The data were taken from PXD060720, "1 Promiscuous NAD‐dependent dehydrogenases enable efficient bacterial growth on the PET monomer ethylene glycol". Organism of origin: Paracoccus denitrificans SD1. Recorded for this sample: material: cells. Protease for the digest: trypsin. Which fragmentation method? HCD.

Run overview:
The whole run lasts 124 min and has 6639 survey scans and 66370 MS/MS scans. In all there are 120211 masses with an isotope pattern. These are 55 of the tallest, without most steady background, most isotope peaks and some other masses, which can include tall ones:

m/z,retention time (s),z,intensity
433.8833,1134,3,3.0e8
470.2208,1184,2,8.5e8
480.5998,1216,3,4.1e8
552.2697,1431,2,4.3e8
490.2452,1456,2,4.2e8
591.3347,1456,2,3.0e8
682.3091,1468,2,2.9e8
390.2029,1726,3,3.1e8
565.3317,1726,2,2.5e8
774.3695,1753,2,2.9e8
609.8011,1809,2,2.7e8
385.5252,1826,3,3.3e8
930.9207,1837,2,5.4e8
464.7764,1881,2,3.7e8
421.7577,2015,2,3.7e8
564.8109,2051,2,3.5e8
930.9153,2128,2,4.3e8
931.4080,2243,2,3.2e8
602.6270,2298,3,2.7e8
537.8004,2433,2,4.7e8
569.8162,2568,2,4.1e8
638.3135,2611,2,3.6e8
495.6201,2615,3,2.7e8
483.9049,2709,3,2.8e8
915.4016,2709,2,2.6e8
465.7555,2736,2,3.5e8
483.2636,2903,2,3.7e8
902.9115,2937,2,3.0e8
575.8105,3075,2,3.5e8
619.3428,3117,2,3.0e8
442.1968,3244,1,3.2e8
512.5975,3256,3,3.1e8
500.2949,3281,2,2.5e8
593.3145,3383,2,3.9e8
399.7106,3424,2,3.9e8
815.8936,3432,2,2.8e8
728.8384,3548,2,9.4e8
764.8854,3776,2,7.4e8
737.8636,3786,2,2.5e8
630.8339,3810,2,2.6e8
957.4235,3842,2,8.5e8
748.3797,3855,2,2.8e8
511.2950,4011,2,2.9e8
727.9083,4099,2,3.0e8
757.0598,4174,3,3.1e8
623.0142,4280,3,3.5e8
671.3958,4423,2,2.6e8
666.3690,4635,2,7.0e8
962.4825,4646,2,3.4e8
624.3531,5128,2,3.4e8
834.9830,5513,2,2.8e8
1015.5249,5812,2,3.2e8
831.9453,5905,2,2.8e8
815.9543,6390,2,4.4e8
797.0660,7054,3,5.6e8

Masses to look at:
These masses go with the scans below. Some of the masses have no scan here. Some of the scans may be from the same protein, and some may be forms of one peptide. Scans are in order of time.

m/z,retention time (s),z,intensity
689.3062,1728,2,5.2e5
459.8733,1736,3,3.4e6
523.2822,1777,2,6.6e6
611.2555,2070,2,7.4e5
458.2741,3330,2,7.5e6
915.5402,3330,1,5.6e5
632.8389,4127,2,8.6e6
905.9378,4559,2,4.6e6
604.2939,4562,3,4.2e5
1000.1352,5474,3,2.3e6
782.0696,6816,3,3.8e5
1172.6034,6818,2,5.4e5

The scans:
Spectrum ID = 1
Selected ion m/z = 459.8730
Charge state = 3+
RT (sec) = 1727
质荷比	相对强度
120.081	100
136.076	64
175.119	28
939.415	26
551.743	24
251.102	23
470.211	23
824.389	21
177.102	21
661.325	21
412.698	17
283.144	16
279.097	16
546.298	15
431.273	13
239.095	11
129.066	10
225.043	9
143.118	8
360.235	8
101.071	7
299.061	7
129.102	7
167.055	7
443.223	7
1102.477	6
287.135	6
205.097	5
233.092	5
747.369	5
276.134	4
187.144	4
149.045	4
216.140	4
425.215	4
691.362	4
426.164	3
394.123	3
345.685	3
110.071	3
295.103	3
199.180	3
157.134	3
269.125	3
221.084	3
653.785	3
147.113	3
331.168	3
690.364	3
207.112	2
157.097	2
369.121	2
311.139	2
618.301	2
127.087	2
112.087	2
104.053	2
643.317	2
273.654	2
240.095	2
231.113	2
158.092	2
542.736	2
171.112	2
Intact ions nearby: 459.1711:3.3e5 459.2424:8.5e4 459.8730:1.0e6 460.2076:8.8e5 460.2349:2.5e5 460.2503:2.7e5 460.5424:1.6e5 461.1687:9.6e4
Match: AGFYDYDDAGKR, firm
Source protein: 3-hydroxyacyl-CoA dehydrogenase (Pden_2871, A1B611)
Marked peaks:
imm F 120.081
imm Y 136.076
y(1) 175.119
y(8) 939.415
y(9)^2 551.743
internal YD-CO 251.102
y(8)^2 470.211
y(7) 824.389
internal GF-CO 177.102
y(6) 661.325
y(7)^2 412.698
internal FY-CO 283.144
internal YD 279.097
y(5) 546.298
y(4) 431.273
b(2) 129.066
y(3) 360.235
a(2) 101.071
y(9) 1102.477
internal GF 205.097
b(3) 276.134
y(4)^2 216.140
internal FYD 426.164
internal DYD 394.123
y(11)^2 653.785
y(6)^2 331.168
internal FY 311.139
imm R-NH3 112.087
y(6)-H2O 643.317
y(5)^2 273.654
y(1)-NH3 158.092
y(9)-H2O^2 542.736

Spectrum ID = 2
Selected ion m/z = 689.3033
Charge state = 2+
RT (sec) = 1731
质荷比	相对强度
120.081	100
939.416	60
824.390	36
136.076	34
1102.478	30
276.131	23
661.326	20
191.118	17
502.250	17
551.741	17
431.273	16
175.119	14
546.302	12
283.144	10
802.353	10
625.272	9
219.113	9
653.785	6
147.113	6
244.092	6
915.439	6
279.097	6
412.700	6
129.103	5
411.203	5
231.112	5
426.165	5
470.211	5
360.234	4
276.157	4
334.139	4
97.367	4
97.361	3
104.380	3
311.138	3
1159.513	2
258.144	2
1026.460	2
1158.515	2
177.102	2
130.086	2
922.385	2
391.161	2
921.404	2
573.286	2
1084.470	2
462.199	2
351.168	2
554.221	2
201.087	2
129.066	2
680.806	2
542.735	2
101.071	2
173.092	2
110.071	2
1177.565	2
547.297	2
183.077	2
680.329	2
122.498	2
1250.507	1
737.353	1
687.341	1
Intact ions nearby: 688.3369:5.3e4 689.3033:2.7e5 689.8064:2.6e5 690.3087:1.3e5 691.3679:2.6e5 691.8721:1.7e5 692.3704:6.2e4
Same neutral mass as scan 1, in a different charge state and at about the same time. Recurring here: scan 1's y(6), y(7), y(7)^2, y(8), y(8)^2, y(9), y(9)^2 and y(11)^2.
Match: AGFYDYDDAGKR, firm
Source protein: 3-hydroxyacyl-CoA dehydrogenase (Pden_2871, A1B611)
Marked peaks:
imm F 120.081
y(8) 939.416
y(7) 824.390
imm Y 136.076
y(9) 1102.478
b(3) 276.131
y(6) 661.326
y(9)^2 551.741
y(4) 431.273
y(1) 175.119
y(5) 546.302
internal FY-CO 283.144
y(10)^2 625.272
y(11)^2 653.785
internal DAG 244.092
internal YD 279.097
y(7)^2 412.700
internal FYD 426.165
y(8)^2 470.211
y(3) 360.234
internal FY 311.138
y(8)-NH3 922.385
y(8)-H2O 921.404
y(9)-H2O 1084.470
b(5) 554.221
b(2) 129.066
precursor-NH3^2 680.806
y(9)-H2O^2 542.735
a(2) 101.071

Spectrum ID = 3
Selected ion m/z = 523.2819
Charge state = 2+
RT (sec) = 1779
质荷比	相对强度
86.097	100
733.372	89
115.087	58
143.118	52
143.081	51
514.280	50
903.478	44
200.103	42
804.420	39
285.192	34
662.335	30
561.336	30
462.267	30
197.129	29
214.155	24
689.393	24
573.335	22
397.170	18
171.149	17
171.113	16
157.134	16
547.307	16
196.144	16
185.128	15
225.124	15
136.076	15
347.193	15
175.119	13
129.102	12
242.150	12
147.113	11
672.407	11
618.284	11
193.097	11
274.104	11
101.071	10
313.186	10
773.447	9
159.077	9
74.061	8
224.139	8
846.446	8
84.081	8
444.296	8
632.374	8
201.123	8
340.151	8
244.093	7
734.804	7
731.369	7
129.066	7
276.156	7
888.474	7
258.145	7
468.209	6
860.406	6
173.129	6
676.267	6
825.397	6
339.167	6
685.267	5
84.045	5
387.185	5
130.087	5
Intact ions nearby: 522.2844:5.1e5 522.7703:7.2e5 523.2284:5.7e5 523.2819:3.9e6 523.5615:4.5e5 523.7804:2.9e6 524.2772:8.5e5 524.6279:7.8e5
Match: AAGIADSLAEK, firm
Source protein: 3-hydroxyacyl-CoA dehydrogenase (Pden_2871, A1B611)
Marked peaks:
imm L/I 86.097
y(7) 733.372
a(2) 115.087
internal GI-CO 143.118
b(2) 143.081
y(9) 903.478
b(3) 200.103
a(4) 285.192
y(6) 662.335
internal GI 171.113
internal IA-CO 157.134
y(5) 547.307
internal IA 185.128
y(3) 347.193
y(1)-H2O 129.102
internal AGI 242.150
y(1) 147.113
internal AG-CO 101.071
b(4) 313.186
imm K-NH3 84.081
internal SL 201.123
internal AG 129.066
y(2) 276.156
y(2)-H2O 258.145
internal SL-CO 173.129
imm E-H2O 84.045
internal IADS 387.185
y(1)-NH3 130.087
Probable co-eluting peptide: TGDTVEGVIR (2+), giving b(2) 159.077, y(1) 175.119, b(3) 274.104, y(4) 444.296, y(5) 573.335, y(6) 672.407, y(7) 773.447, y(8) 888.474

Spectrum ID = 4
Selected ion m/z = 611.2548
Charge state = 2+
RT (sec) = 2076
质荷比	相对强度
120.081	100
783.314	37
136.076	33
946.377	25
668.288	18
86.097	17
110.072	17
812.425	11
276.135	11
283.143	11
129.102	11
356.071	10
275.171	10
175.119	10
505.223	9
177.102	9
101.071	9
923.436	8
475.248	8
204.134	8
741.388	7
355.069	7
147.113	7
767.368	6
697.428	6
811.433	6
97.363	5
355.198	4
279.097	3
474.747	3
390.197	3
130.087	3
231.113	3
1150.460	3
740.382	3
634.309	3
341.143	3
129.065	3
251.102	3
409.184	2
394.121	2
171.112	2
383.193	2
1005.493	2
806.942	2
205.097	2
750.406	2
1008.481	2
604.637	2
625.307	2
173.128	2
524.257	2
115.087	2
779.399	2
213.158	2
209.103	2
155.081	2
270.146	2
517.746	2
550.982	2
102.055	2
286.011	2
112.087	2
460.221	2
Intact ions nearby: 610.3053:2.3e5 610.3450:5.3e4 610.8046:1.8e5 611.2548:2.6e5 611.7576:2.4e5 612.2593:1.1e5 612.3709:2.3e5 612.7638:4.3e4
Relative to scan 2, this peptide measures about 156.10 Da lighter. Shared peaks include scan 2's b(2) and b(3). Moved by the same mass: that scan's y(3) to 204.134 (y(2) here), y(4) to 275.171 (y(3) here), y(5) to 390.197 (y(4) here), y(6) to 505.223 (y(5) here), y(7) to 668.288 (y(6) here).
Match: AGFYDYDDAGK, firm
Source protein: 3-hydroxyacyl-CoA dehydrogenase (Pden_2871, A1B611)
Marked peaks:
imm F 120.081
y(7) 783.314
imm Y 136.076
y(8) 946.377
y(6) 668.288
b(3) 276.135
y(1)-H2O 129.102
y(3) 275.171
y(5) 505.223
internal GF-CO 177.102
a(2) 101.071
y(2) 204.134
y(1) 147.113
internal YD 279.097
y(4) 390.197
y(1)-NH3 130.087
y(10) 1150.460
b(2) 129.065
internal YD-CO 251.102
internal DYD 394.121
internal GF 205.097

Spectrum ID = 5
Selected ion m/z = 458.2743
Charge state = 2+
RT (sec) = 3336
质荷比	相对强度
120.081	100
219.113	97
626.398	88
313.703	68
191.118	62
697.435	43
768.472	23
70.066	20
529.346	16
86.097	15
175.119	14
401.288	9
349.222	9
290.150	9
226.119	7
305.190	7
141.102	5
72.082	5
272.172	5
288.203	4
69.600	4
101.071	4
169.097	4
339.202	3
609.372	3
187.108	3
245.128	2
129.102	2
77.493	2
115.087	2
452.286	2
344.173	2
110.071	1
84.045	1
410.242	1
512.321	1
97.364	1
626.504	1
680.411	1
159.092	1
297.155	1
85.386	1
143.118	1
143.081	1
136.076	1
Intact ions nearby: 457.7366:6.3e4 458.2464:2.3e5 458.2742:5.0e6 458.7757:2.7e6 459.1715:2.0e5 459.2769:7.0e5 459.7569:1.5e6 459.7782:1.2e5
Match: FAAPQLLR, firm
Source protein: 3-hydroxyacyl-CoA dehydrogenase (Pden_2871, A1B611)
Marked peaks:
imm F 120.081
b(2) 219.113
y(5) 626.398
y(5)^2 313.703
a(2) 191.118
y(6) 697.435
y(7) 768.472
imm P 70.066
y(4) 529.346
imm L/I 86.097
y(1) 175.119
y(3) 401.288
y(6)^2 349.222
b(3) 290.150
internal PQ 226.119
y(5)-NH3^2 305.190
internal AP-CO 141.102
y(2) 288.203
imm Q 101.071
internal AP 169.097
internal PQL 339.202
y(5)-NH3 609.372
internal AA-CO 115.087
internal PQLL 452.286
imm Q-NH3 84.045
internal APQL 410.242
y(4)-NH3 512.321
y(6)-NH3 680.411
internal APQ 297.155
internal AA 143.081

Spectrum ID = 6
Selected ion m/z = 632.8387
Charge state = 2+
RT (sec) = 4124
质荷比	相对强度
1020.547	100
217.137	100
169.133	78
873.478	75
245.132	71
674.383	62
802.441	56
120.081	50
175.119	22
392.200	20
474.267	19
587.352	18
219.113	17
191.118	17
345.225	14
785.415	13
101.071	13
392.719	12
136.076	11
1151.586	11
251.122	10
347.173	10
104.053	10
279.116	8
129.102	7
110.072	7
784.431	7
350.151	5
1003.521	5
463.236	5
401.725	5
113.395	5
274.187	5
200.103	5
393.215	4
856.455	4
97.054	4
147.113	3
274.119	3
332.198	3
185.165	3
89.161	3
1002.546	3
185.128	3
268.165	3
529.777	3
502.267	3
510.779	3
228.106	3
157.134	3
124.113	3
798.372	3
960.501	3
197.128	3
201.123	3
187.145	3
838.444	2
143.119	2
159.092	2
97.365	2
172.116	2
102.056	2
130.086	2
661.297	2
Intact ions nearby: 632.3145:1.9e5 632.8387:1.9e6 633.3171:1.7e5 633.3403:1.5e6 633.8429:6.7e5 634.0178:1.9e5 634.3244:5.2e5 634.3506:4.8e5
Match: LMFAQSLEAVR, firm
Source protein: 3-hydroxyacyl-CoA dehydrogenase (Pden_2871, A1B611)
Marked peaks:
y(9) 1020.547
a(2) 217.137
y(8) 873.478
b(2) 245.132
y(6) 674.383
y(7) 802.441
imm F 120.081
y(1) 175.119
b(3) 392.200
y(4) 474.267
y(5) 587.352
internal FA 219.113
internal FA-CO 191.118
y(3) 345.225
y(7)-NH3 785.415
imm Q 101.071
y(7)-H2O^2 392.719
y(10) 1151.586
internal MF-CO 251.122
internal FAQ 347.173
imm M 104.053
internal MF 279.116
y(7)-H2O 784.431
internal MFA 350.151
y(9)-NH3 1003.521
b(4) 463.236
y(7)^2 401.725
y(2) 274.187
internal AQ 200.103
y(7)-NH3^2 393.215
y(8)-NH3 856.455
y(9)-NH3^2 502.267
y(9)^2 510.779
internal SL 201.123
imm E 102.056
b(6)-NH3 661.297

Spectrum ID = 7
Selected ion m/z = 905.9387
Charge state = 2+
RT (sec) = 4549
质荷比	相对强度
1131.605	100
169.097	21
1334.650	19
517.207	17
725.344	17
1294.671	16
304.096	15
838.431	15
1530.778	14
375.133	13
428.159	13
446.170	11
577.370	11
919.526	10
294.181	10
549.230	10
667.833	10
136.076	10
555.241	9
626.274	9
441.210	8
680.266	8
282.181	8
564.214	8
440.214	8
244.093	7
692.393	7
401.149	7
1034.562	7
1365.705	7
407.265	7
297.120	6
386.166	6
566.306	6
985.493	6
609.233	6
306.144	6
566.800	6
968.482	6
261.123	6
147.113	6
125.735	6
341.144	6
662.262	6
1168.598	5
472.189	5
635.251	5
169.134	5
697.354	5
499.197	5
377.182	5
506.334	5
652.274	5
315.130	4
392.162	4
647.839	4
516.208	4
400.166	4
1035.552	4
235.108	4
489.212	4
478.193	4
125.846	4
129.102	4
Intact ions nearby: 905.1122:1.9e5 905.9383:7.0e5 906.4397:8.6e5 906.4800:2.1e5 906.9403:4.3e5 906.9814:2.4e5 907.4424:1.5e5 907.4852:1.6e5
Match: AAMGDAYPDGAVDAVIFK, firm
Source protein: 3-hydroxyacyl-CoA dehydrogenase (Pden_2871, A1B611)
Marked peaks:
y(11) 1131.605
b(6) 517.207
y(12) 1294.671
internal MGD 304.096
internal AMGD 375.133
b(5)-H2O 428.159
b(5) 446.170
y(5) 577.370
y(9) 919.526
y(2) 294.181
imm Y 136.076
internal PDGAVD 555.241
b(7) 680.266
internal PDGAV 440.214
internal GDA 244.093
y(6) 692.393
y(13) 1365.705
y(3) 407.265
y(11)^2 566.306
internal YP 261.123
y(1) 147.113
internal PDGA 341.144
b(7)-H2O 662.262
b(6)-H2O 499.197
y(4) 506.334
a(7) 652.274
y(12)^2 647.839
internal AY 235.108
a(6) 489.212
y(1)-H2O 129.102

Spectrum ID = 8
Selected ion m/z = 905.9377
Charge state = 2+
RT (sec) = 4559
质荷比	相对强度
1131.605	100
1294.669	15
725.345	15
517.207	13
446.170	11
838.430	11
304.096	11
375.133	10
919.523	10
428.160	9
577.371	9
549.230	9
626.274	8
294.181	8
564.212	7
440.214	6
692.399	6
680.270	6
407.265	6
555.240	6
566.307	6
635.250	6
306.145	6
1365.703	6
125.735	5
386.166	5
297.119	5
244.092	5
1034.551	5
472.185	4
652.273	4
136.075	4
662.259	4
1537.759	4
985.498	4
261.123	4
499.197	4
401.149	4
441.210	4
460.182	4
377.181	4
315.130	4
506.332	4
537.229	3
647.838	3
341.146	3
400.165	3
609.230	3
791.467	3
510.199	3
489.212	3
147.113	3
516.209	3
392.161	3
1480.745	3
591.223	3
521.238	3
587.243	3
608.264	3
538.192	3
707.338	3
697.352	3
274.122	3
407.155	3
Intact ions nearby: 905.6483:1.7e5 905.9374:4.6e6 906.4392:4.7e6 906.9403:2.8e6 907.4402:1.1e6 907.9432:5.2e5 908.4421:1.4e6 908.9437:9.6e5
Same precursor as scan 7 and at about the same time. Shared peaks include that scan's y(5), y(6), y(9), y(11), y(11)^2, y(12), y(12)^2 and y(13).
Match: AAMGDAYPDGAVDAVIFK, firm
Source protein: 3-hydroxyacyl-CoA dehydrogenase (Pden_2871, A1B611)
Marked peaks:
y(11) 1131.605
y(12) 1294.669
b(6) 517.207
b(5) 446.170
internal MGD 304.096
internal AMGD 375.133
y(9) 919.523
b(5)-H2O 428.160
y(5) 577.371
y(2) 294.181
internal PDGAV 440.214
y(6) 692.399
b(7) 680.270
y(3) 407.265
internal PDGAVD 555.240
y(11)^2 566.307
y(13) 1365.703
internal GDA 244.092
y(10) 1034.551
a(7) 652.273
imm Y 136.075
b(7)-H2O 662.259
y(15) 1537.759
internal YP 261.123
b(6)-H2O 499.197
y(4) 506.332
y(12)^2 647.838
internal PDGA 341.146
y(7) 791.467
a(6) 489.212
y(1) 147.113
y(14) 1480.745
b(3) 274.122
internal GDAY 407.155

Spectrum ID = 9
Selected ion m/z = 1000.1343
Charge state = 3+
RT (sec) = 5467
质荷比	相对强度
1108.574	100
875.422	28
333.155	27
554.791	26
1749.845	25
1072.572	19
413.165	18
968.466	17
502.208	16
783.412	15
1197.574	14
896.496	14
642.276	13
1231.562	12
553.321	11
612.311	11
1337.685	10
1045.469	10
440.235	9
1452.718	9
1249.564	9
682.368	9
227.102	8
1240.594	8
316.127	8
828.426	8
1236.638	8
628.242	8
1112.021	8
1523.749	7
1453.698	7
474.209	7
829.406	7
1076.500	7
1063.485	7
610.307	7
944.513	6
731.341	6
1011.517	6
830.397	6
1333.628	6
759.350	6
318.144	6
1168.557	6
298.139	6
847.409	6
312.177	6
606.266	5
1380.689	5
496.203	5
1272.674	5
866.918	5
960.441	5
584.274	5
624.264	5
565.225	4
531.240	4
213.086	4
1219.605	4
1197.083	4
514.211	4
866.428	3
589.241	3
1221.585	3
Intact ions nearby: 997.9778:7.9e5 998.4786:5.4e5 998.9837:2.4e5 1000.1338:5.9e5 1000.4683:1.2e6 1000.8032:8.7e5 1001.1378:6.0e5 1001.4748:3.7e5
Match: QGFWSGLASEWPEADTQPDLTEIQHR, firm
Source protein: 3-hydroxyacyl-CoA dehydrogenase (Pden_2871, A1B611)
Marked peaks:
y(9) 1108.574
y(15)^2 875.422
b(3) 333.155
y(9)^2 554.791
y(15) 1749.845
internal PEAD 413.165
y(16)^2 968.466
b(4)-NH3 502.208
y(6) 783.412
y(7) 896.496
internal PEADTQ 642.276
b(11)-H2O 1231.562
y(4) 553.321
y(11) 1337.685
b(10)-H2O 1045.469
y(3) 440.235
y(12) 1452.718
b(11) 1249.564
y(5) 682.368
internal PE 227.102
y(22)^2 1240.594
b(3)-NH3 316.127
y(10) 1236.638
y(19)^2 1112.021
y(13) 1523.749
b(8)-H2O 829.406
y(18)^2 1076.500
b(10) 1063.485
y(10)-NH3^2 610.307
y(8) 1011.517
y(23)^2 1333.628
b(7)-NH3 759.350
y(20)^2 1168.557
internal PEA 298.139
b(8) 847.409
y(2) 312.177
b(5) 606.266
y(15)-NH3^2 866.918
internal PD 213.086
y(10)-NH3 1219.605
y(21)^2 1197.083
y(15)-H2O^2 866.428
b(5)-NH3 589.241

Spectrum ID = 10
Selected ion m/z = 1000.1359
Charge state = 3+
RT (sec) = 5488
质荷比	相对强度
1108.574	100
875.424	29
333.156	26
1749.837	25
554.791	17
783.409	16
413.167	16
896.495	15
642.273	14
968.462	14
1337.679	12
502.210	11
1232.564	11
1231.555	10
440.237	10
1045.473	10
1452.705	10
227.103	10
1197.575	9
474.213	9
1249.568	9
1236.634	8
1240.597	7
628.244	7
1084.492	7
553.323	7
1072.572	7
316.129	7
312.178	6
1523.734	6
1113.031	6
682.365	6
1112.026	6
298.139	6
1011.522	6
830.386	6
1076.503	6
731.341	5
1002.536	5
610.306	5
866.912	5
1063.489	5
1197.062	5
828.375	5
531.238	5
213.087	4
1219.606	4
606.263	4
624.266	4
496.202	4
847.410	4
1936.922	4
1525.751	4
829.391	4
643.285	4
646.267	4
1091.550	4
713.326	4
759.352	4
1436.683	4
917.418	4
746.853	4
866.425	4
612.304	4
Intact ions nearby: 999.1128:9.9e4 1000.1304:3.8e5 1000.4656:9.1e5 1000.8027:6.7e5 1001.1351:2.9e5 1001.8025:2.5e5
Same precursor as scan 9 and at about the same time. The peaks in common include that scan's y(13), y(15), y(15)^2, y(16)^2, y(18)^2, y(19)^2, y(21)^2 and y(22)^2.
Match: QGFWSGLASEWPEADTQPDLTEIQHR, firm
Source protein: 3-hydroxyacyl-CoA dehydrogenase (Pden_2871, A1B611)
Marked peaks:
y(9) 1108.574
y(15)^2 875.424
b(3) 333.156
y(15) 1749.837
y(9)^2 554.791
y(6) 783.409
internal PEAD 413.167
y(7) 896.495
internal PEADTQ 642.273
y(16)^2 968.462
y(11) 1337.679
b(4)-NH3 502.210
b(11)-H2O+i 1232.564
b(11)-H2O 1231.555
y(3) 440.237
b(10)-H2O 1045.473
y(12) 1452.705
internal PE 227.103
b(11) 1249.568
y(10) 1236.634
y(22)^2 1240.597
y(4) 553.323
b(3)-NH3 316.129
y(2) 312.178
y(13) 1523.734
y(5) 682.365
y(19)^2 1112.026
internal PEA 298.139
y(8) 1011.522
b(8)-NH3 830.386
y(18)^2 1076.503
y(10)-NH3^2 610.306
y(15)-NH3^2 866.912
b(10) 1063.489
y(21)^2 1197.062
internal PD 213.087
y(10)-NH3 1219.606
b(5) 606.263
b(8) 847.410
b(8)-H2O 829.391
b(6)-NH3 646.267
y(9)-NH3 1091.550
b(7)-NH3 759.352
b(9)-NH3 917.418
y(15)-H2O^2 866.425

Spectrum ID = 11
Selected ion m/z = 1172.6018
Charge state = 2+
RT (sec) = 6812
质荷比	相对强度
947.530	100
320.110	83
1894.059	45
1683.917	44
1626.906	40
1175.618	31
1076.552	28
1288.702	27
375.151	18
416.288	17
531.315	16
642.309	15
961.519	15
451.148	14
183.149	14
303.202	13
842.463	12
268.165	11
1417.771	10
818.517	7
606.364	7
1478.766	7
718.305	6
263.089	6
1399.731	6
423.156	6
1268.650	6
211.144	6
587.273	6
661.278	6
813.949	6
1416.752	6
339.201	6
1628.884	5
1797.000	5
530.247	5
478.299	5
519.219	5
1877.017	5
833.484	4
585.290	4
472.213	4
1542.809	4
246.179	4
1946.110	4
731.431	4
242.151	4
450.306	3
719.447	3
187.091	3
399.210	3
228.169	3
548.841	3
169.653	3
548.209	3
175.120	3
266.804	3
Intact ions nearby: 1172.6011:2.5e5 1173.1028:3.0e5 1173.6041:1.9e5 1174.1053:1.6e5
Match: MMGMPLGPLQLVDETSIDLGVK, firm
Source protein: 3-hydroxyacyl-CoA dehydrogenase (Pden_2871, A1B611)
Marked peaks:
y(18)^2 947.530
b(3) 320.110
y(18) 1894.059
y(16) 1683.917
y(15) 1626.906
y(11) 1175.618
y(10) 1076.552
y(12) 1288.702
y(4) 416.288
y(5) 531.315
y(9) 961.519
b(4) 451.148
internal PL-CO 183.149
y(3) 303.202
y(16)^2 842.463
internal PLG 268.165
internal PLGPLQ 606.364
b(7) 718.305
b(2) 263.089
y(13)-NH3 1399.731
a(4) 423.156
b(12) 1268.650
internal PL 211.144
b(6) 661.278
y(15)^2 813.949
y(13) 1416.752
internal PLQ 339.201
y(17) 1797.000
internal PLGPL 478.299
y(18)-NH3 1877.017
y(2) 246.179
y(7) 731.431
internal LQ 242.151
y(2)-H2O 228.169
b(5) 548.209

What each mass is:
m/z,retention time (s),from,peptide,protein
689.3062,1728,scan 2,AGFYDYDDAGKR,3-hydroxyacyl-CoA dehydrogenase (A1B611)
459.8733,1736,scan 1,AGFYDYDDAGKR,3-hydroxyacyl-CoA dehydrogenase (A1B611)
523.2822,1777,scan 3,AAGIADSLAEK,3-hydroxyacyl-CoA dehydrogenase (A1B611)
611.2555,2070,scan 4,AGFYDYDDAGK,3-hydroxyacyl-CoA dehydrogenase (A1B611)
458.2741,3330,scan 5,FAAPQLLR,3-hydroxyacyl-CoA dehydrogenase (A1B611)
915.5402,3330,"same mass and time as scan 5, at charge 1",FAAPQLLR,3-hydroxyacyl-CoA dehydrogenase (A1B611)
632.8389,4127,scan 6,LMFAQSLEAVR,3-hydroxyacyl-CoA dehydrogenase (A1B611)
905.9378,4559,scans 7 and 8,AAMGDAYPDGAVDAVIFK,3-hydroxyacyl-CoA dehydrogenase (A1B611)
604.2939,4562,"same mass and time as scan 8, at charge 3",AAMGDAYPDGAVDAVIFK,3-hydroxyacyl-CoA dehydrogenase (A1B611)
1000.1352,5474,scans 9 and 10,QGFWSGLASEWPEADTQPDLTEIQHR,3-hydroxyacyl-CoA dehydrogenase (A1B611)
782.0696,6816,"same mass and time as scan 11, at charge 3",MMGMPLGPLQLVDETSIDLGVK,3-hydroxyacyl-CoA dehydrogenase (A1B611)
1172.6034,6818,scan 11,MMGMPLGPLQLVDETSIDLGVK,3-hydroxyacyl-CoA dehydrogenase (A1B611)

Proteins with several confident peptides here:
- Scans 1, 2, 3, 4, 5, 6, 7, 8, 9, 10 and 11: 8 peptides of 3-hydroxyacyl-CoA dehydrogenase (Pden_2871, A1B611). These scans cover residues 537-558, 565-582, 595-643, 685-695 and 700-707 of its 727 residues.